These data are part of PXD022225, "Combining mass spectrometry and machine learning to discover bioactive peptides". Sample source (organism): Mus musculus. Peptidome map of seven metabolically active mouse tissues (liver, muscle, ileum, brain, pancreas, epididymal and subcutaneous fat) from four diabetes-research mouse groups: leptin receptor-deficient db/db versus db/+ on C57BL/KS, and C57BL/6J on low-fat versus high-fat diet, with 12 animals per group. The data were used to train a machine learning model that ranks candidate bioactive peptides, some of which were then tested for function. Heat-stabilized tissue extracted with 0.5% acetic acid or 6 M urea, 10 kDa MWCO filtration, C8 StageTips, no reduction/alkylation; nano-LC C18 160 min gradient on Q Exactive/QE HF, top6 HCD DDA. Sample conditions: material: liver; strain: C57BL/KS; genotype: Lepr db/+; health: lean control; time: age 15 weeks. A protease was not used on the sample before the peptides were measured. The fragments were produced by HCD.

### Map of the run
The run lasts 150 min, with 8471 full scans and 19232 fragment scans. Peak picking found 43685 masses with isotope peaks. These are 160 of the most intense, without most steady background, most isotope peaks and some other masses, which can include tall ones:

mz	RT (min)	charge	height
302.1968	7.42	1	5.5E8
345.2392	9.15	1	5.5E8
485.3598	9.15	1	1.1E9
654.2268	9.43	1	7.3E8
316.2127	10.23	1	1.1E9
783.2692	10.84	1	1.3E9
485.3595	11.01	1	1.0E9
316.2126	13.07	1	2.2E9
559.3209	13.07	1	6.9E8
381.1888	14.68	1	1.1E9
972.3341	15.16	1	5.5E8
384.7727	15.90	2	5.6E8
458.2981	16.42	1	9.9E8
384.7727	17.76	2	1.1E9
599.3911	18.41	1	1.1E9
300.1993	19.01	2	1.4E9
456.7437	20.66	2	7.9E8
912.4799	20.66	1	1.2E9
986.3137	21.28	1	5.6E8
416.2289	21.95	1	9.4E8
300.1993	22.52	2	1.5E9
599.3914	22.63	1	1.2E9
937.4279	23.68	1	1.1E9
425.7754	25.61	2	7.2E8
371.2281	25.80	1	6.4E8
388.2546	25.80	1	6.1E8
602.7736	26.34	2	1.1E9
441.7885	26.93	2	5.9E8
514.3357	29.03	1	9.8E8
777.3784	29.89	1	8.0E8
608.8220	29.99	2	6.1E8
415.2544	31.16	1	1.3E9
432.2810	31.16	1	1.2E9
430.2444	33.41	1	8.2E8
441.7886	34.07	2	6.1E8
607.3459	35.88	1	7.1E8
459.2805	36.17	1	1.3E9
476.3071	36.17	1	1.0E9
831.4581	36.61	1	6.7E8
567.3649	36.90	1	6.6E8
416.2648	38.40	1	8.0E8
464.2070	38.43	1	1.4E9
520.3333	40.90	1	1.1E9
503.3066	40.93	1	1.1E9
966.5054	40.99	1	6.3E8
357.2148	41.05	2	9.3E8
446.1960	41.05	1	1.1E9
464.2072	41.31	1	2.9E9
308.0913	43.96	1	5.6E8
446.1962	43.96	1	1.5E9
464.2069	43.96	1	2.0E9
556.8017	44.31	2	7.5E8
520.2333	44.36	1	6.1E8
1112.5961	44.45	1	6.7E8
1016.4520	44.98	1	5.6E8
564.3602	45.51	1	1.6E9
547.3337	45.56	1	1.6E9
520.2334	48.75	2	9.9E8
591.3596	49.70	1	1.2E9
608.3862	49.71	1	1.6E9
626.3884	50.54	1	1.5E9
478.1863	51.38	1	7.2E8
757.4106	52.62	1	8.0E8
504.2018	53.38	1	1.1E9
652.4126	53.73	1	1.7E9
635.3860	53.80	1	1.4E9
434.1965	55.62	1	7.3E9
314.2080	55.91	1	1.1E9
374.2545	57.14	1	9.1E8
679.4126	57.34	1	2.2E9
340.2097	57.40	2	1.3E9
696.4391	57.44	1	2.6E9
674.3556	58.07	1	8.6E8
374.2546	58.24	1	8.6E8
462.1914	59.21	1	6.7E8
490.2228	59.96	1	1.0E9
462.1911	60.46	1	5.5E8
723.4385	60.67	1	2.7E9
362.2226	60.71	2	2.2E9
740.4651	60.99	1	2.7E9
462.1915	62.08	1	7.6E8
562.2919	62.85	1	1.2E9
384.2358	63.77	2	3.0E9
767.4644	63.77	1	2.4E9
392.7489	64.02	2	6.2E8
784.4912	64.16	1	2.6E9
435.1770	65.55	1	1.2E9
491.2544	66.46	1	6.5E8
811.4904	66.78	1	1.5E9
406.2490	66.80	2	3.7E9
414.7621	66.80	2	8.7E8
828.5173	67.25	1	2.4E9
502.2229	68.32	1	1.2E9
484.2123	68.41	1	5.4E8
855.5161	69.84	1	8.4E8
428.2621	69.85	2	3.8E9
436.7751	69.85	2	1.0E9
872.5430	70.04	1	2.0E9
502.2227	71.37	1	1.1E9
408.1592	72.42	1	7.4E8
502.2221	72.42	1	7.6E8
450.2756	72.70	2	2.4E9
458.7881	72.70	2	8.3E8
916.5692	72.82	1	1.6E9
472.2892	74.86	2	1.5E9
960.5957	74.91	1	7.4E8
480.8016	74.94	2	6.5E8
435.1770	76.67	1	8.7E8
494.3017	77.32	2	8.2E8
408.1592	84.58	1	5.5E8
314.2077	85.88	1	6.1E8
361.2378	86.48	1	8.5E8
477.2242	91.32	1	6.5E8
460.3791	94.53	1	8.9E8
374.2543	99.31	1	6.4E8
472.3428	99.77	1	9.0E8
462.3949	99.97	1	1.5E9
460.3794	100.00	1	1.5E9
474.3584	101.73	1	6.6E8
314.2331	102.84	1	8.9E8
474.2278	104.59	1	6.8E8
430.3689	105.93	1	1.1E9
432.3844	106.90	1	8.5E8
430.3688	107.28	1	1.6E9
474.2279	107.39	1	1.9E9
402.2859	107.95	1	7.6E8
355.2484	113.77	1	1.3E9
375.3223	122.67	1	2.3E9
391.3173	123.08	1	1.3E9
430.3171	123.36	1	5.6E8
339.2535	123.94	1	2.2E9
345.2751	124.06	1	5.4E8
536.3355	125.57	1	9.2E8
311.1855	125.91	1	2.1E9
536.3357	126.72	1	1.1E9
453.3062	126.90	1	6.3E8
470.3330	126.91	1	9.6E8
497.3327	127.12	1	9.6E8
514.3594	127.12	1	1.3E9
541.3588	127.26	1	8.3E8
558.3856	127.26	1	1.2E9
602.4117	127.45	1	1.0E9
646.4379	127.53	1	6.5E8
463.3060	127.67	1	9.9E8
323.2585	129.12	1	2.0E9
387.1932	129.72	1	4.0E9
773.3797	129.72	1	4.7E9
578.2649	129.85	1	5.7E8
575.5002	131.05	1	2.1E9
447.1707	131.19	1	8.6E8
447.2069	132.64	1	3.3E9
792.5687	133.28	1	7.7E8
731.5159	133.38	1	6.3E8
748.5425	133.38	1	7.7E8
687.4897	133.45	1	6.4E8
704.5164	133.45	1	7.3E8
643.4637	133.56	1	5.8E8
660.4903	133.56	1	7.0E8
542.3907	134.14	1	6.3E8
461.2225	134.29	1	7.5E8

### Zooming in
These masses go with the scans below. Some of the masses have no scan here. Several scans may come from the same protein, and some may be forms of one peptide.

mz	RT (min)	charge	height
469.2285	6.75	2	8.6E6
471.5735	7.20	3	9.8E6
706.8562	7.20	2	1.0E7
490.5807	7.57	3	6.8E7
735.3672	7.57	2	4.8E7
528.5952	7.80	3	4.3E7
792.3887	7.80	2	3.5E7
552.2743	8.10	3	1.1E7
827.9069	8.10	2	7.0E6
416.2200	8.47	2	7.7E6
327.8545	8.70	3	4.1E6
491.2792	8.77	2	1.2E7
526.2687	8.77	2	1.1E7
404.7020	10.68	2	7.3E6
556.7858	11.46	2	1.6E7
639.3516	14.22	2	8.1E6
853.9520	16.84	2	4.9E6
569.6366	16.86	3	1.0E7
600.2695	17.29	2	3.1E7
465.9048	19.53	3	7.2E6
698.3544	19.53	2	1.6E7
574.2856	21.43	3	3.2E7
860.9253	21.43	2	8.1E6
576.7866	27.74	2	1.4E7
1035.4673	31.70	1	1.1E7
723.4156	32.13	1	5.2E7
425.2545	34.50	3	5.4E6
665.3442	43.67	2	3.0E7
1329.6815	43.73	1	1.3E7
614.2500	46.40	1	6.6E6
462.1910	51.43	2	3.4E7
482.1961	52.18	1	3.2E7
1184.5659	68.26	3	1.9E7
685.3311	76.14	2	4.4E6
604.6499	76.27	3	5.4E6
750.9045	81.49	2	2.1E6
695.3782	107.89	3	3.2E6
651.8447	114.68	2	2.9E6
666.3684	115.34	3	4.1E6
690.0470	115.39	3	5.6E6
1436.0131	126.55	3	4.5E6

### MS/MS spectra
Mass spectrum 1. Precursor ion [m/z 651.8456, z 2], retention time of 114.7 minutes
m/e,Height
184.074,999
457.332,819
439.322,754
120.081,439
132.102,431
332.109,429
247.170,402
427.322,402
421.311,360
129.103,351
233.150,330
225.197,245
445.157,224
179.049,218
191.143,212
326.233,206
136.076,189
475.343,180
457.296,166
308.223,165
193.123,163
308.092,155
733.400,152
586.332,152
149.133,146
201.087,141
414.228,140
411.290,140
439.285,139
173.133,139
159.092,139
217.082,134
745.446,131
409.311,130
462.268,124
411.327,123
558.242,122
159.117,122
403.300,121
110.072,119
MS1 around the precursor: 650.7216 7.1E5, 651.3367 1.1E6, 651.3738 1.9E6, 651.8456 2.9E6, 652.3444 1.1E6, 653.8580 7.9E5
Matches: {"[Acetyl]-ASEDIAKLAETL": 0.90}
Protein: Ran GTPase-activating protein 1 (Rangap1, P46061)
Annotated peaks: y1 +L 132.102 | y2 +T 233.150 | y7 745.446 | b2 +[Acetyl]-AS 201.087 | b4 +ED 445.157 | b5 +I 558.242

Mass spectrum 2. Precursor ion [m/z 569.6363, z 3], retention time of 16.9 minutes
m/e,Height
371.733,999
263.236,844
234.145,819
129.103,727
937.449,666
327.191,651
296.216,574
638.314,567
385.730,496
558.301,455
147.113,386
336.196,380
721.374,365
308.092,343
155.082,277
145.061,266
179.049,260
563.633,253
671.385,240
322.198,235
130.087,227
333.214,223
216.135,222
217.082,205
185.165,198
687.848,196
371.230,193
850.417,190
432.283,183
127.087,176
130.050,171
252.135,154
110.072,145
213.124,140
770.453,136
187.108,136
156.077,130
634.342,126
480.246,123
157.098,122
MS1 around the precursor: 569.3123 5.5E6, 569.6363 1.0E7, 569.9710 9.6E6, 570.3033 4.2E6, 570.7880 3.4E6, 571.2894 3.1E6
Matches: {"TRDGKLVSESSDVVSK": 0.99}
Protein: Keratin, type II cytoskeletal 8 (Krt8, P11679) (or a close relative)
Annotated peaks: y1 +K 147.113 | y2 +S 234.145 | y3 +V 333.214 | y4 +V 432.283 | y6 +SD 634.342 | y7 +S 721.374 | y8 +E 850.417 | y9 +S 937.449 | b5 558.301 | b6 +L 671.385 | b6++ 336.196 | b7 +V 770.453 | b7++ 385.730 | b12++ 638.314 | b13++ +V 687.848 | y1-H2O 129.103 | y1-NH3 130.087 | y2-H2O 216.135 | b6-H2O++ 327.191 | parent-H2O+++ 563.633 | int. VS 187.108 | int. SE 217.082

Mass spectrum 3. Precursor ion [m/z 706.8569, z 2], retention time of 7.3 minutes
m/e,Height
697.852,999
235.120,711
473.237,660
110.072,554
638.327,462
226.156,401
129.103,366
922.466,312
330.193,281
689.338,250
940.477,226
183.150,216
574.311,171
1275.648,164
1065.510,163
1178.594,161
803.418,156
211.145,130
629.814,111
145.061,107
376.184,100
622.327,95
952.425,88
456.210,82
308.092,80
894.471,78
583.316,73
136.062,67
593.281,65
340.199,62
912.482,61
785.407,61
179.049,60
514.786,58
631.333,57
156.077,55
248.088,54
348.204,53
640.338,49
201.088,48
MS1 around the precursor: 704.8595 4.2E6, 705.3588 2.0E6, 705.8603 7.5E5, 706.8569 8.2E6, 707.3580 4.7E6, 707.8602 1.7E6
Matches: {"HPILNNNHPKND": 0.99}
Protein: Ceramide synthase 2 (Cers2, Q924Z4)
Annotated peaks: y2 +ND 248.088 | y3 +K 376.184 | y4 +P 473.237 | y8 952.425 | y9 +L 1065.510 | y10 +I 1178.594 | y11 +P 1275.648 | y11++ 638.327 | b2 +HP 235.120 | b3 +I 348.204 | b7 803.418 | b8 +H 940.477 | b10++ +PK 583.316 | b11++ +N 640.338 | y4-NH3 456.210 | y11-NH3++ 629.814 | b3-H2O 330.193 | b7-H2O 785.407 | b8-H2O 922.466 | b10-H2O++ 574.311 | b11-H2O++ 631.333 | a8 912.482 | parent-H2O++ 697.852 | int. PI-CO 183.150 | int. PI 211.145 | int. PK 226.156 | int. PKN 340.199 | imm H 110.072

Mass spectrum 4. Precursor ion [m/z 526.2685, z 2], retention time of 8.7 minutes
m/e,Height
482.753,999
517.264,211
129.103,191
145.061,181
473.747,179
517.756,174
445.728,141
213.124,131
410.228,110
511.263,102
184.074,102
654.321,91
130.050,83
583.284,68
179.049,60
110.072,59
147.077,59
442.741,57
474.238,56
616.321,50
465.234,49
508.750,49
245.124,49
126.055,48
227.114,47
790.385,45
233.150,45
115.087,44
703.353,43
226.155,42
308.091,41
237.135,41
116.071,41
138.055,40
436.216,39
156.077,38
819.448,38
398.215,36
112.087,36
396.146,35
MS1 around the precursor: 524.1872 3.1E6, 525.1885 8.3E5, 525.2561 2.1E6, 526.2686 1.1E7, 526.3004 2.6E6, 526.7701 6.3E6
Matches: {"SGPRAFSSRS": 0.99}
Protein: Keratin, type II cytoskeletal 8 (Krt8, P11679) (or a close relative)
Annotated peaks: y4 436.216 | y5 +F 583.284 | y6 +A 654.321 | y9++ +GPR 482.753 | b2 +SG 145.061 | b4 +PR 398.215 | b6 +AF 616.321 | b7 +S 703.353 | b8 +S 790.385 | b9++ +R 473.747 | y2-NH3 245.124 | y8-NH3++ 445.728 | y9-NH3++ 474.238 | b9-NH3++ 465.234 | parent-H2O++ 517.264 | parent-NH3++ 517.756 | imm R-NH3 112.087

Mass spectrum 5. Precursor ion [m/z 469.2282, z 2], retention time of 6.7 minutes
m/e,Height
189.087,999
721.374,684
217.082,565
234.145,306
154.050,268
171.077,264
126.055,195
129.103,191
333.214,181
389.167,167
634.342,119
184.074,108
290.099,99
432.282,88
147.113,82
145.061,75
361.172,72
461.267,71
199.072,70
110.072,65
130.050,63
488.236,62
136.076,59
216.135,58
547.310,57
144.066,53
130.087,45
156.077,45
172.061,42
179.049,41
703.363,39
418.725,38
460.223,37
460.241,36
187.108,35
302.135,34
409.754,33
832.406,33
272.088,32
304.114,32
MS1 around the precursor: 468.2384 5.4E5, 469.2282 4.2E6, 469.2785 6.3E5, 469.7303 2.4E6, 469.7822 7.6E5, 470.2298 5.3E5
Against scan 2, the neutral mass is about 769.45 Da lighter. Recurring here: scan 2's y1, y2, y3, y4, y6 and y7.
Matches: {"SESSDVVSK": 0.99}
Protein: Keratin, type II cytoskeletal 8 (Krt8, P11679) (or a close relative)
Annotated peaks: y1 +K 147.113 | y2 +S 234.145 | y3 +V 333.214 | y4 +V 432.282 | y5 +D 547.310 | y6 +S 634.342 | y7 +S 721.374 | b2 +SE 217.082 | b3 +S 304.114 | y1-H2O 129.103 | y1-NH3 130.087 | y2-H2O 216.135 | y7-H2O 703.363 | y8-H2O 832.406 | b2-H2O 199.072 | a2 189.087 | parent-H2O++ 460.223 | int. VS 187.108 | int. SSD-H2O 272.088 | int. SSD 290.099 | int. SDV 302.135 | int. SSDV 389.167

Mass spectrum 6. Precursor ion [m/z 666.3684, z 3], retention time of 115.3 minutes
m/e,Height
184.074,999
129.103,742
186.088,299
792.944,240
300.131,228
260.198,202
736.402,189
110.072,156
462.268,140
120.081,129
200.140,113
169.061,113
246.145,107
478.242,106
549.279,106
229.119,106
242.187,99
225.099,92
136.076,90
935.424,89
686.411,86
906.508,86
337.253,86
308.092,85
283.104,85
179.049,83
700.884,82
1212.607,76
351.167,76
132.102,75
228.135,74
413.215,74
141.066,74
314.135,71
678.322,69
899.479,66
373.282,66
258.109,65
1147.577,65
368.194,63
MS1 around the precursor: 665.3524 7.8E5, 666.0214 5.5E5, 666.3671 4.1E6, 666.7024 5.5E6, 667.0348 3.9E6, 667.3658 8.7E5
Matches: {"ANNLLAGLRGEAMPSELKL": 0.99}
Protein: Glyoxylate reductase/hydroxypyruvate reductase (Grhpr, Q91Z53)
Annotated peaks: y1 +L 132.102 | y2 +K 260.198 | y3 +L 373.282 | y6 +PSE 686.411 | y13++ 700.884 | y14++ +A 736.402 | y15++ +L 792.944 | y17++ +NL 906.508 | b2 +AN 186.088 | b3 +N 300.131 | b4 +L 413.215 | y2-H2O 242.187 | b2-NH3 169.061 | b3-NH3 283.104 | int. GEA 258.109 | int. PSE 314.135
Probably mixed in: HSGPVAEQEIVKFSLQNL/3 at m/z 666.02, with b2 225.099 | y2 246.145 | b5 478.242 | b6 549.279 | b7 678.322 | b9 935.424 | b11 1147.577

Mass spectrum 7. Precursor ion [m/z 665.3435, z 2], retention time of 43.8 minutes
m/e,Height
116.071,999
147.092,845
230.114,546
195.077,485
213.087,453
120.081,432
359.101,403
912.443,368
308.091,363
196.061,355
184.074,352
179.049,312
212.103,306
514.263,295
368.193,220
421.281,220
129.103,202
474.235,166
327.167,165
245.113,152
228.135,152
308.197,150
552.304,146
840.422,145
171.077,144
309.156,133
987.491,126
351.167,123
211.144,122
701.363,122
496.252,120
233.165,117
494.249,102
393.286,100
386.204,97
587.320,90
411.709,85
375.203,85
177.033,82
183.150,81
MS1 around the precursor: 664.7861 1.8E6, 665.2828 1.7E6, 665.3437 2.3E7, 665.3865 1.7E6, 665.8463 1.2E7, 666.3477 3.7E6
Matches: {"[Acetyl]-SKQQPTQFINP": 0.99}
Protein: Septin-2 (Septin2, P42208)
Annotated peaks: y1 +P 116.071 | y2 +N 230.114 | b3 +[Acetyl]-SKQ 386.204 | b4 +Q 514.263 | b7 +PTQ 840.422 | b8 +F 987.491 | b8++ 494.249 | y2-H2O 212.103 | y2-NH3 213.087 | y6-H2O 701.363 | b3-H2O 368.193 | b4-H2O 496.252 | b7-H2O++ 411.709 | int. QPT-H2O 309.156 | int. QPT 327.167 | int. FIN 375.203 | int. PTQF 474.235 | int. PTQFI 587.320 | imm F 120.081

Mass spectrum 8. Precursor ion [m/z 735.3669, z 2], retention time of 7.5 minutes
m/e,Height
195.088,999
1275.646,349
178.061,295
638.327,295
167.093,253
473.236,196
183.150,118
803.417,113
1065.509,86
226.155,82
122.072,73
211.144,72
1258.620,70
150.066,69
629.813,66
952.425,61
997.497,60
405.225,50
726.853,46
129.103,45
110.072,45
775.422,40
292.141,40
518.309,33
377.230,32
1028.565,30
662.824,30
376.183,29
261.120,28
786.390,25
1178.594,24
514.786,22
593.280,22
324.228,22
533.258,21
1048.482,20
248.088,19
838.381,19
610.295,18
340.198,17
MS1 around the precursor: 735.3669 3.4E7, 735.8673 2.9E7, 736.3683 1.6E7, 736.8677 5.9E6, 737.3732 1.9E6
Relative to scan 3, this peptide measures about 57.02 Da heavier. Shared peaks include scan 3's y2, y3, y4, y8, y9, y10, y11 and y11++. Shifted by that mass: scan 3's b2 to 292.141 (b3 here), b3 to 405.225 (b4 here), b8 to 997.497 (b9 here).
Matches: {"GHPILNNNHPKND": 0.99}
Protein: Ceramide synthase 2 (Cers2, Q924Z4)
Annotated peaks: y2 +ND 248.088 | y3 +K 376.183 | y4 +P 473.236 | y5 +H 610.295 | y7 +NN 838.381 | y8 +N 952.425 | y9 +L 1065.509 | y9++ 533.258 | y10 +I 1178.594 | y11 +P 1275.646 | y11++ 638.327 | b2 +GH 195.088 | b3 +P 292.141 | b4 +I 405.225 | b5 +L 518.309 | b9 997.497 | y9-NH3 1048.482 | y11-NH3 1258.620 | y11-NH3++ 629.813 | a2 167.093 | a4 377.230 | parent-NH3++ 726.853 | int. PI-CO 183.150 | int. PI 211.144 | int. PK 226.155 | int. PIL 324.228 | int. PKN 340.198 | imm H 110.072

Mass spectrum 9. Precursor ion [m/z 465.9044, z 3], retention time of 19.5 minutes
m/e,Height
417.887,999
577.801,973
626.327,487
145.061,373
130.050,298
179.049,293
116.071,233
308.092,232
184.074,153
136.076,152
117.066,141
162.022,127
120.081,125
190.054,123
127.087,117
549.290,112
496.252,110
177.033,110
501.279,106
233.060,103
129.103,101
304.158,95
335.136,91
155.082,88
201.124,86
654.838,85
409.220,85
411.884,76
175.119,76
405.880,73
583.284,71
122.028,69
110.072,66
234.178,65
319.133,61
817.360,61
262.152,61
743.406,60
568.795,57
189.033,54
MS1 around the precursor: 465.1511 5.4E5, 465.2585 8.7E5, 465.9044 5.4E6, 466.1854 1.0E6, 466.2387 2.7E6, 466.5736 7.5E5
Matches: {"SGPGARISSSSFSR": 0.99}
Protein: Keratin, type II cytoskeletal 8 (Krt8, P11679) (or a close relative)
Annotated peaks: y1 +R 175.119 | y2 +S 262.152 | y3 +F 409.220 | y4 +S 496.252 | y5 +S 583.284 | y10++ 549.290 | y11++ +G 577.801 | y12++ +P 626.327 | y12+++ 417.887 | y13++ +G 654.838 | b2 +SG 145.061 | y11-H2O++ 568.795 | a2 117.066 | int. GP-CO 127.087 | int. GP 155.082 | int. IS 201.124 | imm F 120.081

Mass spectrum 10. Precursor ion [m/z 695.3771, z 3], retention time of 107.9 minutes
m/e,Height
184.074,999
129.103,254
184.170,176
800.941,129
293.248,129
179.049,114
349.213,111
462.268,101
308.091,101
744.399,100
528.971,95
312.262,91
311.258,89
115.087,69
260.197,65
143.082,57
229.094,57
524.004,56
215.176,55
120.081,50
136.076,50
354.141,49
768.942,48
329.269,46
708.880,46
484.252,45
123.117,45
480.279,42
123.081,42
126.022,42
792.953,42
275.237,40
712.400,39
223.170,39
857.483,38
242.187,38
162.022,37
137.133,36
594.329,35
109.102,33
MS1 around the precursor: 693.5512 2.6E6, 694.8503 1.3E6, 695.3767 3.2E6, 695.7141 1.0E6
Matches: {"AANNLLAGLRGEAM[Oxidation]PSELKL": 0.90}
Protein: Glyoxylate reductase/hydroxypyruvate reductase (Grhpr, Q91Z53)
Annotated peaks: y2 +KL 260.197 | y13++ 708.880 | y14++ +A 744.399 | y15++ +L 800.941 | y16++ +L 857.483 | b2 +AA 143.082 | b5 +NNL 484.252 | y2-H2O 242.187 | y14-CH4SO++ 712.400 | y15-CH4SO++ 768.942 | b4-NH3 354.141 | a2 115.087

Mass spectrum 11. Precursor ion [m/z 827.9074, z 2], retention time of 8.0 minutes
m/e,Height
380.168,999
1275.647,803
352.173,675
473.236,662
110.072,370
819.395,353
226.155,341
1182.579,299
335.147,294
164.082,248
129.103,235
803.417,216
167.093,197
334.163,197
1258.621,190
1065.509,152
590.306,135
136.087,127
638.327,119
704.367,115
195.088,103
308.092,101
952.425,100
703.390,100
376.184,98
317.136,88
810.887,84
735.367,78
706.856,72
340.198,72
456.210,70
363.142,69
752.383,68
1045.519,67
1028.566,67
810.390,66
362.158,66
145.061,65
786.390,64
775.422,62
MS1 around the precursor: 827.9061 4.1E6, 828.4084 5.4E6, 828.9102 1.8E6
Relative to scan 8, the neutral mass is about 185.08 Da heavier. The peaks in common include scan 8's y3, y4, y8, y9, y11 and y11++. Shifted by that mass: scan 8's b2 to 380.168 (b4 here), b4 to 590.306 (b6 here), b5 to 703.390 (b7 here), b9 to 1182.579 (b11 here).
Matches: {"ANGHPILNNNHPKND": 0.99}
Protein: Ceramide synthase 2 (Cers2, Q924Z4)
Annotated peaks: y3 +KND 376.184 | y4 +P 473.236 | y8 952.425 | y9 +L 1065.509 | y11 +PI 1275.647 | y11++ 638.327 | y12++ +H 706.856 | y13++ +G 735.367 | b4 380.168 | b6 +PI 590.306 | b7 +L 703.390 | b10 +NNN 1045.519 | b11 +H 1182.579 | b13++ +PK 704.367 | y4-NH3 456.210 | y11-NH3 1258.621 | b4-H2O 362.158 | b4-NH3 363.142 | b14-H2O++ 752.383 | a4 352.173 | parent-NH3++ 819.395 | int. GH-CO 167.093 | int. GH 195.088 | int. PK 226.155 | int. PKN 340.198 | imm H 110.072

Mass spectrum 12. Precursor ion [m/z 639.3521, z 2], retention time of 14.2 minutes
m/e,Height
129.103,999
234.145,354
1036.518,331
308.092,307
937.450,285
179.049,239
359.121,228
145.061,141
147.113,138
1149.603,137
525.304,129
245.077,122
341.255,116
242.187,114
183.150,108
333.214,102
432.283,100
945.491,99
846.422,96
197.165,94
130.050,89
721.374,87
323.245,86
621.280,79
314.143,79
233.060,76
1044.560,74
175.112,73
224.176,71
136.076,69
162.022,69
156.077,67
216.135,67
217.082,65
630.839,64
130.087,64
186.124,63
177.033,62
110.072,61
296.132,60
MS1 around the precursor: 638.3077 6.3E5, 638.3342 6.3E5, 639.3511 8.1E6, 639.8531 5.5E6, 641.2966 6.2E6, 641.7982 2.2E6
Compared with scan 5, the neutral mass is about 340.25 Da heavier. Recurring here: that scan's y1, y2, y3, y4 and y7.
Matches: {"KLVSESSDVVSK": 0.99}
Protein: Keratin, type II cytoskeletal 8 (Krt8, P11679) (or a close relative)
Annotated peaks: y1 +K 147.113 | y2 +S 234.145 | y3 +V 333.214 | y4 +V 432.283 | y7 +SSD 721.374 | y9 +SE 937.450 | y10 +V 1036.518 | y11 +L 1149.603 | b2 +KL 242.187 | b3 +V 341.255 | b8 846.422 | b9 +V 945.491 | b10 +V 1044.560 | y1-H2O 129.103 | y1-NH3 130.087 | y2-H2O 216.135 | b2-H2O 224.176 | b3-H2O 323.245 | parent-NH3++ 630.839 | int. SE 217.082

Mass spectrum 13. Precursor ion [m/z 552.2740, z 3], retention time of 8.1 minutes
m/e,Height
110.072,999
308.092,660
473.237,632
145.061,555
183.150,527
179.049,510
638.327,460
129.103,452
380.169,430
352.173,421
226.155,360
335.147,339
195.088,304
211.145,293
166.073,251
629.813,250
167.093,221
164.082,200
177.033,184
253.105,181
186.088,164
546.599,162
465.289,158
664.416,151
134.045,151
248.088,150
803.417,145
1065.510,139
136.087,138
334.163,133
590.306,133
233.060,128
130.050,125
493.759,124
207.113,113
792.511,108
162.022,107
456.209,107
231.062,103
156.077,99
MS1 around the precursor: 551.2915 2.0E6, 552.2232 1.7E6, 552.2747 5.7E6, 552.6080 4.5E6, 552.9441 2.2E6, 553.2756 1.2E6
The same neutral mass as scan 11, at another charge and at about the same time. The peaks in common include that scan's b4, b6, y4, y9 and y11++.
Matches: {"ANGHPILNNNHPKND": 0.90}
Protein: Ceramide synthase 2 (Cers2, Q924Z4)
Annotated peaks: y1 +D 134.045 | y2 +N 248.088 | y4 +PK 473.237 | y9 1065.510 | y11++ +PI 638.327 | b2 +AN 186.088 | b4 +GH 380.169 | b6 +PI 590.306 | y2-NH3 231.062 | y4-NH3 456.209 | y11-NH3++ 629.813 | a4 352.173 | parent-NH3+++ 546.599 | imm H 110.072

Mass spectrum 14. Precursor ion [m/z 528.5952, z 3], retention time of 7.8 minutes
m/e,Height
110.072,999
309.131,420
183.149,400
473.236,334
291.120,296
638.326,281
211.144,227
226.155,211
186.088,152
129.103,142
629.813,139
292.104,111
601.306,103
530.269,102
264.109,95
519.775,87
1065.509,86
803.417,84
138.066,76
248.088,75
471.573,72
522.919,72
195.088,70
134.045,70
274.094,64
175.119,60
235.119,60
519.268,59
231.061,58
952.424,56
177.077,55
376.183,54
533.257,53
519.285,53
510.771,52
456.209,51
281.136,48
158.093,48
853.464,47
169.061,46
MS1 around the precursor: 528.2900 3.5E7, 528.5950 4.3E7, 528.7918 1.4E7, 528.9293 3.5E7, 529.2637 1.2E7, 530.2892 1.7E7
Relative to scan 13, the neutral mass is about 71.04 Da lighter. The peaks in common include scan 13's y1, y2, y4, y9 and y11++. Moved by the same mass: that scan's b4 to 309.131 (b3 here), b6 to 519.268 (b5 here).
Matches: {"NGHPILNNNHPKND": 0.99}
Protein: Ceramide synthase 2 (Cers2, Q924Z4)
Annotated peaks: y1 +D 134.045 | y2 +N 248.088 | y3 +K 376.183 | y4 +P 473.236 | y8 952.424 | y9 +L 1065.509 | y9++ 533.257 | y11++ +PI 638.326 | y12+++ +H 471.573 | b3 +NGH 309.131 | b5 +PI 519.268 | y2-NH3 231.061 | y4-NH3 456.209 | y11-NH3++ 629.813 | b3-H2O 291.120 | b3-NH3 292.104 | a3 281.136 | parent-NH3+++ 522.919 | int. PI-CO 183.149 | int. GH 195.088 | int. PI 211.144 | int. PK 226.155 | int. HP 235.119 | imm H 110.072

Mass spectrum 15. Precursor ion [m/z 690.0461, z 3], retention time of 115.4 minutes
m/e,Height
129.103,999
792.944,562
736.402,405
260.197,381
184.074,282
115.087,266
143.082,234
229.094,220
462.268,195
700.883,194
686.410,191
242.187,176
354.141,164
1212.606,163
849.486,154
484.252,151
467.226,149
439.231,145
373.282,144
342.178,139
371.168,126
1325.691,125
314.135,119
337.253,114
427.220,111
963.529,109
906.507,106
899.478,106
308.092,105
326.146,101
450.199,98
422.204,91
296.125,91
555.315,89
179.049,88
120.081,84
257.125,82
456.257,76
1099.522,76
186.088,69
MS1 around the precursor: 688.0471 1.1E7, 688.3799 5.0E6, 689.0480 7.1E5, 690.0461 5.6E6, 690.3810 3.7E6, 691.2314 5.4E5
Compared with scan 10, this peptide measures about 15.99 Da lighter. Recurring here: scan 10's b2, b5 and y2. Moved by the same mass, divided by the ion's charge: that scan's y13++ to 700.883, y14++ to 736.402, y15++ to 792.944, y16++ to 849.486.
Matches: {"AANNLLAGLRGEAMPSELKL": 0.90}
Protein: Glyoxylate reductase/hydroxypyruvate reductase (Grhpr, Q91Z53)
Annotated peaks: y2 +KL 260.197 | y3 +L 373.282 | y6 +PSE 686.410 | y13++ 700.883 | y14++ +A 736.402 | y15++ +L 792.944 | y16++ +L 849.486 | y17++ +N 906.507 | y18++ +N 963.529 | b2 +AA 143.082 | b3 +N 257.125 | b4 +N 371.168 | b5 +L 484.252 | y2-H2O 242.187 | b4-NH3 354.141 | b5-NH3 467.226 | a2 115.087 | a5 456.257 | int. AN 186.088 | int. NN 229.094 | int. PSE-H2O 296.125 | int. PSE 314.135 | int. NNL 342.178 | int. PSEL 427.220 | int. PSELK 555.315

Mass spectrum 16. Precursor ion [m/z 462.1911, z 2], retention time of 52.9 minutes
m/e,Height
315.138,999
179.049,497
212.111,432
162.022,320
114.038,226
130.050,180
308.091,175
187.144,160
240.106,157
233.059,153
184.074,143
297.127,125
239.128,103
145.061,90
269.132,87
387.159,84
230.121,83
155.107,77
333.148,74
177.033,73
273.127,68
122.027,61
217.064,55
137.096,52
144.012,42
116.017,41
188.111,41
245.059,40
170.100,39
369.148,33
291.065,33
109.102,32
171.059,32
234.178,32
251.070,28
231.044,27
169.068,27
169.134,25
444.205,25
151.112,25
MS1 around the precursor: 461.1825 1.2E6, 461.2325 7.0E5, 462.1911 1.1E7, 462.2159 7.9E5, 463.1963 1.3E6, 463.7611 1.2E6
Matches: no reliable match

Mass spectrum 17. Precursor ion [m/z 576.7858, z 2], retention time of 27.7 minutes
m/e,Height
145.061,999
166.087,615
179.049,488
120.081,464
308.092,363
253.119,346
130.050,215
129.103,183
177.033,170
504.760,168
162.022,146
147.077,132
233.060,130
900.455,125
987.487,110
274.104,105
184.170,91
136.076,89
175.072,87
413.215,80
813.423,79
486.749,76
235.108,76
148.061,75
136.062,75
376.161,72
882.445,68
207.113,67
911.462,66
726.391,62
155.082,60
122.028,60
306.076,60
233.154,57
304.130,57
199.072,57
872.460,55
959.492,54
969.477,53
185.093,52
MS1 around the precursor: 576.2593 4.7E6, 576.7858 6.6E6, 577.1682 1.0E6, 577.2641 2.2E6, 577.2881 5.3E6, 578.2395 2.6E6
Against scan 9, the neutral mass is about 243.13 Da lighter. Shared peaks include scan 9's b2. Moved by the same mass, divided by the ion's charge: scan 9's y3 to 166.087 (y1 here), y4 to 253.119 (y2 here), y12++ to 504.760 (y10++ here).
Matches: {"SGPGARISSSSF": 0.99}
Protein: Keratin, type II cytoskeletal 8 (Krt8, P11679) (or a close relative)
Annotated peaks: y1 +F 166.087 | y2 +S 253.119 | y9 911.462 | y10++ +P 504.760 | b2 +SG 145.061 | b8 726.391 | b9 +S 813.423 | b10 +S 900.455 | b11 +S 987.487 | y2-H2O 235.108 | b10-H2O 882.445 | b11-H2O 969.477 | a10 872.460 | a11 959.492 | int. SS-CO 147.077 | int. GP 155.082 | int. SS 175.072 | imm F 120.081

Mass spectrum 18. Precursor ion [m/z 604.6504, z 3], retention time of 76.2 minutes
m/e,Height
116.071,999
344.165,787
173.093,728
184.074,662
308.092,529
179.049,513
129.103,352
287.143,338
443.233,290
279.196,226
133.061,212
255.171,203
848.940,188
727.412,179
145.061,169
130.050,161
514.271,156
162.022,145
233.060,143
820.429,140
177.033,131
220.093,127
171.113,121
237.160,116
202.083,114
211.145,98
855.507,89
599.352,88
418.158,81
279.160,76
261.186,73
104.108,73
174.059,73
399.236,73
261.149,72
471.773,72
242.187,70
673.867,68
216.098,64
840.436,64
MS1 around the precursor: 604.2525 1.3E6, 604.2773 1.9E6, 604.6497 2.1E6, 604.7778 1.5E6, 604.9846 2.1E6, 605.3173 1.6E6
Matches: {"[Acetyl]-SIRVTQKSYKMSTSGP": 0.99}
Protein: Keratin, type II cytoskeletal 8 (Krt8, P11679) (or a close relative)
Annotated peaks: y1 +P 116.071 | y2 +G 173.093 | b1 +[Acetyl]-S 130.050 | b3 +IR 399.236 | b5 +VT 599.352 | b6 +Q 727.412 | b7 +K 855.507 | b8++ +S 471.773 | b14++ 820.429 | b15++ +G 848.940 | b11-H2O++ 673.867

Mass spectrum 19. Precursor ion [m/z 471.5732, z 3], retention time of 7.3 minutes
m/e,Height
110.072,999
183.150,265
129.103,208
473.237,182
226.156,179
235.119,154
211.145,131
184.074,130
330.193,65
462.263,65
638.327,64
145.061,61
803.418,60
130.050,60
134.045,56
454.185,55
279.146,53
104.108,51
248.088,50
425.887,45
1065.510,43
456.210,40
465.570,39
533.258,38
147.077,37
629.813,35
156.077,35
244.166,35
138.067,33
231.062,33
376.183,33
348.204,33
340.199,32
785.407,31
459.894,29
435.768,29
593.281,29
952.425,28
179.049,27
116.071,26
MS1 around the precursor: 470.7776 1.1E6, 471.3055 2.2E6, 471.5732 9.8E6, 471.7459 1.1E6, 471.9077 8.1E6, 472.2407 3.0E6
Same neutral mass as scan 3, in a different charge state and at about the same time. The peaks in common include scan 3's b3, b7, y2, y3, y4, y8, y9 and y11++.
Matches: {"HPILNNNHPKND": 0.99}
Protein: Ceramide synthase 2 (Cers2, Q924Z4)
Annotated peaks: y1 +D 134.045 | y2 +N 248.088 | y3 +K 376.183 | y4 +P 473.237 | y8 952.425 | y9 +L 1065.510 | y9++ 533.258 | y11++ +PI 638.327 | y11+++ 425.887 | b2 +HP 235.119 | b3 +I 348.204 | b7 803.418 | y2-NH3 231.062 | y4-NH3 456.210 | y11-NH3++ 629.813 | b3-H2O 330.193 | b7-H2O 785.407 | parent-H2O+++ 465.570 | int. PI-CO 183.150 | int. PI 211.145 | int. PK 226.156 | int. PKN 340.199 | imm H 110.072

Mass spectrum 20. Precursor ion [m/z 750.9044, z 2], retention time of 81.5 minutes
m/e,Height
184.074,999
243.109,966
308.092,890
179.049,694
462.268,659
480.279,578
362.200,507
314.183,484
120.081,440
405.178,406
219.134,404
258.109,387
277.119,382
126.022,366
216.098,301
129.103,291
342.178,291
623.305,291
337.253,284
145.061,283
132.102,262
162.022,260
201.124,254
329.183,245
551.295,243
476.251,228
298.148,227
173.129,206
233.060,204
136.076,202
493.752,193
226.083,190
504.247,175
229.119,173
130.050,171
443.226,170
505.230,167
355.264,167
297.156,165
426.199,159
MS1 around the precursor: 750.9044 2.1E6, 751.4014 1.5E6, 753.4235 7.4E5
Matches: {"GGAGVGGITAVTVNQSL": 0.90}
Protein: Keratin, type II cytoskeletal 8 (Krt8, P11679) (or a close relative)
Annotated peaks: y1 +L 132.102 | y2 +S 219.134 | b4 243.109 | b5 +V 342.178 | y2-H2O 201.124 | y3-H2O 329.183 | y4-H2O 443.226 | b8-H2O 551.295 | a5 314.183

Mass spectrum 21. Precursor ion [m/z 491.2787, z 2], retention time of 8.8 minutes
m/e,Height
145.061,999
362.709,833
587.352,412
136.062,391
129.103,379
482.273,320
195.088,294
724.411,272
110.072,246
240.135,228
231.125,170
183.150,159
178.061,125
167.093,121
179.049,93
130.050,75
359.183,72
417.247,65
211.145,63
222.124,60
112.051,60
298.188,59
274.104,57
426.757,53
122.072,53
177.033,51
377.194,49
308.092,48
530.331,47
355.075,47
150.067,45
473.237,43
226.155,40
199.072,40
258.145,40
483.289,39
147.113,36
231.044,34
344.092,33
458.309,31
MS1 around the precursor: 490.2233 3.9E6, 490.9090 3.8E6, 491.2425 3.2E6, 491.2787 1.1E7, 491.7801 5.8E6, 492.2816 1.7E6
Matches: {"EKHGILRE": 0.98}
Protein: Major urinary protein 1 (Mup1, P11588)
Annotated peaks: y3 +LRE 417.247 | y4 +I 530.331 | y5 +G 587.352 | y6 +H 724.411 | y6++ 362.709 | y7++ +K 426.757 | b2 +EK 258.145 | y1-H2O 130.050 | b2-H2O 240.135 | b3-H2O 377.194 | parent-H2O++ 482.273 | int. HG-CO 167.093 | int. HG 195.088 | imm H 110.072

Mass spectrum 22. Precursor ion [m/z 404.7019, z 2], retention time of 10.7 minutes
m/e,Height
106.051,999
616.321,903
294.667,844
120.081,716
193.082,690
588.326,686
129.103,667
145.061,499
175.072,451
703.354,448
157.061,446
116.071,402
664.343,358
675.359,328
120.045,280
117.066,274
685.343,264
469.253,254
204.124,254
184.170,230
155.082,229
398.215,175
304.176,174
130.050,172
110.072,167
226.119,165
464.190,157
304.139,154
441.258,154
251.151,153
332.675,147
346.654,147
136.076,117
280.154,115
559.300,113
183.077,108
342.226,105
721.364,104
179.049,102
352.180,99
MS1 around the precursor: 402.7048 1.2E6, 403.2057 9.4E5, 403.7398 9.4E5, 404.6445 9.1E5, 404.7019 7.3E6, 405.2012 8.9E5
Compared with scan 4, the neutral mass is about 243.13 Da lighter. Shared peaks include that scan's b2, b4, b6 and b7. Moved by the same mass, divided by the ion's charge: that scan's b9++ to 352.180 (b7++ here), y4 to 193.082 (y2 here).
Matches: {"SGPRAFSS": 0.99}
Protein: Keratin, type II cytoskeletal 8 (Krt8, P11679) (or a close relative)
Annotated peaks: y1 +S 106.051 | y2 +S 193.082 | y6 664.343 | y6++ 332.675 | y7 +G 721.364 | b2 +SG 145.061 | b4 +PR 398.215 | b5 +A 469.253 | b6 +F 616.321 | b7 +S 703.354 | b7++ 352.180 | y2-H2O 175.072 | b7-H2O 685.343 | a2 117.066 | a5 441.258 | a6 588.326 | a7 675.359 | int. GP 155.082 | int. PRAFS 559.300 | imm F 120.081

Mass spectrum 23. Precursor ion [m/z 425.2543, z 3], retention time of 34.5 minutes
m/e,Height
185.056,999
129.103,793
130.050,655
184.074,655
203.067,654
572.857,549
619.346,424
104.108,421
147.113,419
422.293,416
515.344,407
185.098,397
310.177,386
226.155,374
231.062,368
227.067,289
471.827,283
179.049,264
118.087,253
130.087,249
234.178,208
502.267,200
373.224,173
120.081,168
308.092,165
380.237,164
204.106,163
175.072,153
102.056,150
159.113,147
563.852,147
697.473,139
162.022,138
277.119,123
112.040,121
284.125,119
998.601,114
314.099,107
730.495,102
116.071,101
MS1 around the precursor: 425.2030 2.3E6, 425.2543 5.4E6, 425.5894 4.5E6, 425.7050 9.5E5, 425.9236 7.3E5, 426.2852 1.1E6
Matches: {"[Acetyl]-SDSVILRSVKK": 0.99}
Protein: Bile salt export pump (Abcb11, Q9QY30)
Annotated peaks: y1 +K 147.113 | y6 730.495 | y7++ +I 422.293 | y8++ +V 471.827 | y9++ +S 515.344 | y10++ +D 572.857 | b1 +[Acetyl]-S 130.050 | y1-H2O 129.103 | y1-NH3 130.087 | y10-H2O++ 563.852 | b2-H2O 227.067 | b3-H2O 314.099 | a1 102.056

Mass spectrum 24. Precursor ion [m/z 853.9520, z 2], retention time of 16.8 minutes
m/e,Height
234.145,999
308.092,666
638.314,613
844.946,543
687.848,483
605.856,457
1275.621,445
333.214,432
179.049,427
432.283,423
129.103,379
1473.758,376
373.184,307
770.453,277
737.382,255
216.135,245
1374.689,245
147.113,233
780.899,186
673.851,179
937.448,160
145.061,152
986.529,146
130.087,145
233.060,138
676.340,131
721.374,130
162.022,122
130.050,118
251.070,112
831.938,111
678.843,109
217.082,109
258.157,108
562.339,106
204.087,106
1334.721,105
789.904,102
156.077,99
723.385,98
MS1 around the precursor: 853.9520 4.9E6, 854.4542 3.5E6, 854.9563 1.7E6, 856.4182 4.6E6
The same neutral mass as scan 2, at another charge and at about the same time. Recurring here: that scan's b12++, b13++, y1, y2, y3, y4, y7 and y9.
Matches: {"TRDGKLVSESSDVVSK": 0.99}
Protein: Keratin, type II cytoskeletal 8 (Krt8, P11679) (or a close relative)
Annotated peaks: y1 +K 147.113 | y2 +S 234.145 | y3 +V 333.214 | y4 +V 432.283 | y7 +SSD 721.374 | y9 +SE 937.448 | y13 1334.721 | b2 +TR 258.157 | b3 +D 373.184 | b7 770.453 | b9 +SE 986.529 | b12 +SSD 1275.621 | b12++ 638.314 | b13 +V 1374.689 | b13++ 687.848 | b14 +V 1473.758 | b14++ 737.382 | b15++ +S 780.899 | y1-H2O 129.103 | y1-NH3 130.087 | y2-H2O 216.135 | b13-H2O++ 678.843 | parent-H2O++ 844.946 | int. SE 217.082

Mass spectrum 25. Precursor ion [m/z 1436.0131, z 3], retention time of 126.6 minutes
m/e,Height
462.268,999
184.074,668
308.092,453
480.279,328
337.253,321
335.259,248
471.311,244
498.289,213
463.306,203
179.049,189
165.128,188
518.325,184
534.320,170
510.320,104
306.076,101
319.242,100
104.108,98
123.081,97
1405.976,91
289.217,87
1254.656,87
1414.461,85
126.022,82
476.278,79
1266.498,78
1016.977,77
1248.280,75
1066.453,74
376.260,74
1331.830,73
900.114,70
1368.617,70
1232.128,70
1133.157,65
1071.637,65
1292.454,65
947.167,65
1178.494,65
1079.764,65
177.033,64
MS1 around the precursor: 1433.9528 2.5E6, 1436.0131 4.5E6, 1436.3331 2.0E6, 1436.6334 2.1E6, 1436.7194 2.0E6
Matches: unknown

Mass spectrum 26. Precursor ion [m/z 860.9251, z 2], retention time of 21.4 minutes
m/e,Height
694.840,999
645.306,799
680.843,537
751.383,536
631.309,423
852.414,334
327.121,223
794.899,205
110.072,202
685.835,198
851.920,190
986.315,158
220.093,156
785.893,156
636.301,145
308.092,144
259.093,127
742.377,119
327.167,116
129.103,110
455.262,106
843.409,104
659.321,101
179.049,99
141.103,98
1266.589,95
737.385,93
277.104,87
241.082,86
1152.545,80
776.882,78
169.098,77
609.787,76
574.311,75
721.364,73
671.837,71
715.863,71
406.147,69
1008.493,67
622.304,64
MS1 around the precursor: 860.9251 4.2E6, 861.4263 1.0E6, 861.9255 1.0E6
Matches: {"APGTKHETWSGHVISN": 0.99}
Protein: Calcium-regulated heat stable protein 1 (Carhsp1, Q9CR86)
Annotated peaks: y2 +SN 220.093 | y11 1266.589 | y14++ +GTK 776.882 | b2 +AP 169.098 | b4 +GT 327.167 | b5 +K 455.262 | b7 +HE 721.364 | b9 +TW 1008.493 | b11 +SG 1152.545 | b12++ +H 645.306 | b13++ +V 694.840 | b14++ +I 751.383 | b15++ +S 794.899 | b6-H2O 574.311 | b12-H2O++ 636.301 | b13-H2O++ 685.835 | b14-H2O++ 742.377 | b15-H2O++ 785.893 | a2 141.103 | parent-H2O++ 851.920 | parent-NH3++ 852.414 | imm H 110.072

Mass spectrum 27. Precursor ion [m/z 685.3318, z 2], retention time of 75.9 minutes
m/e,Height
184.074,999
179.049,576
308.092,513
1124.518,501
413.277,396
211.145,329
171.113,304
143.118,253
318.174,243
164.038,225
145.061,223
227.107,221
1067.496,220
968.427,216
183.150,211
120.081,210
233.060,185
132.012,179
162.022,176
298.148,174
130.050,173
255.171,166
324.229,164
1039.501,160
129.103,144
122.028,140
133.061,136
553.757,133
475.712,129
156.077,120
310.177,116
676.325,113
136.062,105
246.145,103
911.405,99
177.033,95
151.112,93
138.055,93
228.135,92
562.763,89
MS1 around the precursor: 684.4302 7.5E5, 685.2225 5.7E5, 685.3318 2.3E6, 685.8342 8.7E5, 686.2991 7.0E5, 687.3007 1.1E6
Matches: {"SSFRGSMGTGVGLGG": 0.90}
Protein: Keratin, type II cytoskeletal 8 (Krt8, P11679) (or a close relative)
Annotated peaks: y2 +GG 133.061 | y3 +L 246.145 | b9 911.405 | b10 +G 968.427 | b11 +V 1067.496 | b12 +G 1124.518 | b12++ 562.763 | y3-H2O 228.135 | b10-H2O++ 475.712 | b12-H2O++ 553.757 | a11 1039.501 | parent-H2O++ 676.325 | imm F 120.081

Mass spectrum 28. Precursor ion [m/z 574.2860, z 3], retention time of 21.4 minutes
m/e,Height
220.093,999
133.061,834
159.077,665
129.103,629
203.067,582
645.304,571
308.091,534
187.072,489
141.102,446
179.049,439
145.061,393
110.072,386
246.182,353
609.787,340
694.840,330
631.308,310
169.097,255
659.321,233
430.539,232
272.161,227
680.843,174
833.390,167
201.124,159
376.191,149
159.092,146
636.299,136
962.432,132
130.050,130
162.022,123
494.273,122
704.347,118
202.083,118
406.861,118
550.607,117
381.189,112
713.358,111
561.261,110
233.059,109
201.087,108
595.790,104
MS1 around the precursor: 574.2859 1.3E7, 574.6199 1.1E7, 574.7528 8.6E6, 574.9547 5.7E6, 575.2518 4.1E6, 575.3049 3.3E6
Same neutral mass as scan 26, in a different charge state and at about the same time. The peaks in common include that scan's b2, b12++, b13++ and y2.
Matches: {"APGTKHETWSGHVISN": 0.90}
Protein: Calcium-regulated heat stable protein 1 (Carhsp1, Q9CR86)
Annotated peaks: y1 +N 133.061 | y2 +S 220.093 | y7 713.358 | y15+++ 550.607 | b2 +AP 169.097 | b12++ 645.304 | b13++ +V 694.840 | y2-H2O 202.083 | y2-NH3 203.067 | b12-H2O++ 636.299 | a2 141.102 | int. SG 145.061 | int. GT 159.077 | int. IS 201.124 | int. SGHV 381.189 | imm H 110.072 | imm W 159.092

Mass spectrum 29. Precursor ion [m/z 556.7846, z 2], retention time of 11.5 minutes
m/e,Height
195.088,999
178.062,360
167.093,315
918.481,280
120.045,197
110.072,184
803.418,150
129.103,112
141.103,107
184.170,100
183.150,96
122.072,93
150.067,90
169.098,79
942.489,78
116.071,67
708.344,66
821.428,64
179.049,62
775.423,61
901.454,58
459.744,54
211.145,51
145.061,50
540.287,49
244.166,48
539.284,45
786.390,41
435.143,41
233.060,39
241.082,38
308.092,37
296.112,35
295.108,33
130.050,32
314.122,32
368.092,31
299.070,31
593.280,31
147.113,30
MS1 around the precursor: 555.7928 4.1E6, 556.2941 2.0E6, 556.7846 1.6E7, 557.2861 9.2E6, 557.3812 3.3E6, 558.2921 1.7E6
Compared with scan 8, the neutral mass is about 357.16 Da lighter. Shared peaks include that scan's b2. Shifted by that mass, divided by the ion's charge: that scan's y4 to 116.071 (y1 here), y9 to 708.344 (y6 here), y10 to 821.428 (y7 here), y11 to 918.481 (y8 here), y11++ to 459.744 (y8++ here).
Matches: {"GHPILNNNHP": 0.90}
Protein: Ceramide synthase 2 (Cers2, Q924Z4)
Annotated peaks: y1 +P 116.071 | y6 708.344 | y7 +I 821.428 | y8 +P 918.481 | y8++ 459.744 | b2 +GH 195.088 | y8-NH3 901.454 | a2 167.093 | int. PI-CO 183.150 | int. PI 211.145 | imm H 110.072

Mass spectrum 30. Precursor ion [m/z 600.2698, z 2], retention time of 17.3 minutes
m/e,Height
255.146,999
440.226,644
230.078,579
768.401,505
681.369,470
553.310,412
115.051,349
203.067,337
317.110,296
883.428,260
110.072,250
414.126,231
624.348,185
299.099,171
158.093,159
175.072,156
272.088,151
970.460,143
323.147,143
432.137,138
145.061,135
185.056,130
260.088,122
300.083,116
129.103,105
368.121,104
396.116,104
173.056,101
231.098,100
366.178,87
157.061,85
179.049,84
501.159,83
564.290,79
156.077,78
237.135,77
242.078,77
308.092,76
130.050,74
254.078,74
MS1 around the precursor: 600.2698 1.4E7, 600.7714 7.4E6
Matches: {"GGDSDSGALGQHV": 0.99}
Protein: Septin-2 (Septin2, P42208)
Annotated peaks: y2 +HV 255.146 | y4 +GQ 440.226 | y5 +L 553.310 | y6 +A 624.348 | y7 +G 681.369 | y8 +S 768.401 | y9 +D 883.428 | y10 +S 970.460 | b2 +GG 115.051 | b3 +D 230.078 | b4 +S 317.110 | b5 +D 432.137 | y2-H2O 237.135 | y3-NH3 366.178 | b4-H2O 299.099 | b5-H2O 414.126 | b6-H2O 501.159 | int. SG 145.061 | int. GD 173.056 | int. DS-CO 175.072 | int. DS-H2O 185.056 | int. DS 203.067 | int. GDS-H2O 242.078 | int. GDS 260.088 | int. GQH 323.147 | imm H 110.072

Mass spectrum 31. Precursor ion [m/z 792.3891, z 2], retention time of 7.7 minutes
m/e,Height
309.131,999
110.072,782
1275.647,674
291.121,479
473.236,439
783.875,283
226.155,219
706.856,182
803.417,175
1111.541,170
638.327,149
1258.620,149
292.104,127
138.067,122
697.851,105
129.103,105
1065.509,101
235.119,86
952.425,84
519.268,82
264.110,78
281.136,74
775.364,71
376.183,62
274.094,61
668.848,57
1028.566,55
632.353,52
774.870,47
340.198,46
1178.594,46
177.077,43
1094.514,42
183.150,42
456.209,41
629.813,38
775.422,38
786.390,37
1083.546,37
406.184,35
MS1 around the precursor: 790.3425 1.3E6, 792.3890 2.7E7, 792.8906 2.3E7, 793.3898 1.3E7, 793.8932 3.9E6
The same neutral mass as scan 14, in a different charge state and at about the same time. Recurring here: that scan's b3, b5, y3, y4, y8, y9 and y11++.
Matches: {"NGHPILNNNHPKND": 0.99}
Protein: Ceramide synthase 2 (Cers2, Q924Z4)
Annotated peaks: y3 +KND 376.183 | y4 +P 473.236 | y8 952.425 | y9 +L 1065.509 | y10 +I 1178.594 | y11 +P 1275.647 | y11++ 638.327 | y12++ +H 706.856 | b3 +NGH 309.131 | b4 +P 406.184 | b5 +I 519.268 | b6 +L 632.353 | b10 1111.541 | b12++ +PK 668.848 | y4-NH3 456.209 | y11-NH3 1258.620 | y11-NH3++ 629.813 | y12-H2O++ 697.851 | b3-H2O 291.121 | b3-NH3 292.104 | b10-NH3 1094.514 | a3 281.136 | a10 1083.546 | parent-NH3++ 783.875 | int. PK 226.155 | int. HP 235.119 | int. PKN 340.198 | imm H 110.072

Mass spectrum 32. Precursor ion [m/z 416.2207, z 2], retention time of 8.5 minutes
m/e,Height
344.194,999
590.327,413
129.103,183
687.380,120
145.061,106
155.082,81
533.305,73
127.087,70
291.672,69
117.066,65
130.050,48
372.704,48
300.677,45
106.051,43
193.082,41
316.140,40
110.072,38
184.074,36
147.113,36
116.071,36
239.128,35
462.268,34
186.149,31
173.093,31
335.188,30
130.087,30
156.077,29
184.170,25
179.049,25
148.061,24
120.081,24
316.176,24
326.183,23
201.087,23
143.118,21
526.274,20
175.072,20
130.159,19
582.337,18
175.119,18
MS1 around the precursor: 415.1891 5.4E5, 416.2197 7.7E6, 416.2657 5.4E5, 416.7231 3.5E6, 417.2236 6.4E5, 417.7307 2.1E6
Against scan 17, this peptide measures about 321.13 Da lighter. The peaks in common include scan 17's b2. Moved by the same mass, divided by the ion's charge: that scan's y9 to 590.327 (y6 here), y10++ to 344.194 (y7++ here).
Matches: {"SGPGARISS": 0.99}
Protein: Keratin, type II cytoskeletal 8 (Krt8, P11679) (or a close relative)
Annotated peaks: y1 +S 106.051 | y2 +S 193.082 | y4 +RI 462.268 | y5 +A 533.305 | y6 +G 590.327 | y7 +P 687.380 | y7++ 344.194 | y8++ +G 372.704 | b2 +SG 145.061 | b6 526.274 | y2-H2O 175.072 | y7-H2O++ 335.188 | a2 117.066 | int. GP-CO 127.087 | int. GP 155.082 | int. PGARIS 582.337

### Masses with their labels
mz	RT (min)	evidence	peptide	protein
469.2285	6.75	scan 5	SESSDVVSK	Krt8 (or a close relative)
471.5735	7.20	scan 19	HPILNNNHPKND	Cers2
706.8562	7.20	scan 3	HPILNNNHPKND	Cers2
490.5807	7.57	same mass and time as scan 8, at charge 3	GHPILNNNHPKND	Cers2
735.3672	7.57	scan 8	GHPILNNNHPKND	Cers2
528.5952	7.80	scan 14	NGHPILNNNHPKND	Cers2
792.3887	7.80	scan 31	NGHPILNNNHPKND	Cers2
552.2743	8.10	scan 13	ANGHPILNNNHPKND	Cers2
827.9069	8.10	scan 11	ANGHPILNNNHPKND	Cers2
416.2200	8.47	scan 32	SGPGARISS	Krt8 (or a close relative)
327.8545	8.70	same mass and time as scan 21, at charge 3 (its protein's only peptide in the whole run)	EKHGILRE	Mup1 (rests on one peptide)
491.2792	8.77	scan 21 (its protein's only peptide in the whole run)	EKHGILRE	Mup1 (rests on one peptide)
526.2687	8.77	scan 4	SGPRAFSSRS	Krt8 (or a close relative)
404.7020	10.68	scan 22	SGPRAFSS	Krt8 (or a close relative)
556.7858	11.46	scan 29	GHPILNNNHP	Cers2
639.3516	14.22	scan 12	KLVSESSDVVSK	Krt8 (or a close relative)
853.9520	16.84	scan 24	TRDGKLVSESSDVVSK	Krt8 (or a close relative)
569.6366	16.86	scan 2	TRDGKLVSESSDVVSK	Krt8 (or a close relative)
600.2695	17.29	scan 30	GGDSDSGALGQHV	Septin2
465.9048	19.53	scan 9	SGPGARISSSSFSR	Krt8 (or a close relative)
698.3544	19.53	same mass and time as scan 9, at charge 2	SGPGARISSSSFSR	Krt8 (or a close relative)
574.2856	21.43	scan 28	APGTKHETWSGHVISN	Carhsp1
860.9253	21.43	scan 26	APGTKHETWSGHVISN	Carhsp1
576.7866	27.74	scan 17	SGPGARISSSSF	Krt8 (or a close relative)
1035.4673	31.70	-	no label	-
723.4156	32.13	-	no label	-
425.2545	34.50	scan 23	[Acetyl]-SDSVILRSVKK	Abcb11
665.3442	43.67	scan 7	[Acetyl]-SKQQPTQFINP	Septin2
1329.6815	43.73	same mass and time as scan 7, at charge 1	[Acetyl]-SKQQPTQFINP	Septin2
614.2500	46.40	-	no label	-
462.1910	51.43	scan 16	no label	-
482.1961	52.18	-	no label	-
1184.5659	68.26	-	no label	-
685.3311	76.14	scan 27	SSFRGSMGTGVGLGG	Krt8 (or a close relative)
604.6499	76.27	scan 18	[Acetyl]-SIRVTQKSYKMSTSGP	Krt8 (or a close relative)
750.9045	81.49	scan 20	GGAGVGGITAVTVNQSL	Krt8 (or a close relative)
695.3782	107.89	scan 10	AANNLLAGLRGEAM[Oxidation]PSELKL	Grhpr
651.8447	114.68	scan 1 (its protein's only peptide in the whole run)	[Acetyl]-ASEDIAKLAETL	Rangap1 (rests on one peptide)
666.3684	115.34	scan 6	ANNLLAGLRGEAMPSELKL	Grhpr
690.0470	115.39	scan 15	AANNLLAGLRGEAMPSELKL	Grhpr
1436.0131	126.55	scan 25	no label	-

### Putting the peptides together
- Scans 2, 4, 5, 9, 12, 17, 18, 20, 22, 24, 27 and 32: 11 peptides of Keratin, type II cytoskeletal 8 (Krt8, P11679). These scans cover residues 2-24, 27-40, 46-60, 62-78 and 475-490 of its 490 residues.
- Scans 3, 8, 11, 13, 14, 19, 29 and 31: 5 peptides of Ceramide synthase 2 (Cers2, Q924Z4). These scans cover residues 366-380 of its 380 residues.
- Scans 6, 10 and 15: 2 peptides of Glyoxylate reductase/hydroxypyruvate reductase (Grhpr, Q91Z53). These scans cover residues 309-328 of its 328 residues.
- Scans 7 and 30: 2 peptides of Septin-2 (Septin2, P42208). These scans cover residues 2-12 and 349-361 of its 361 residues.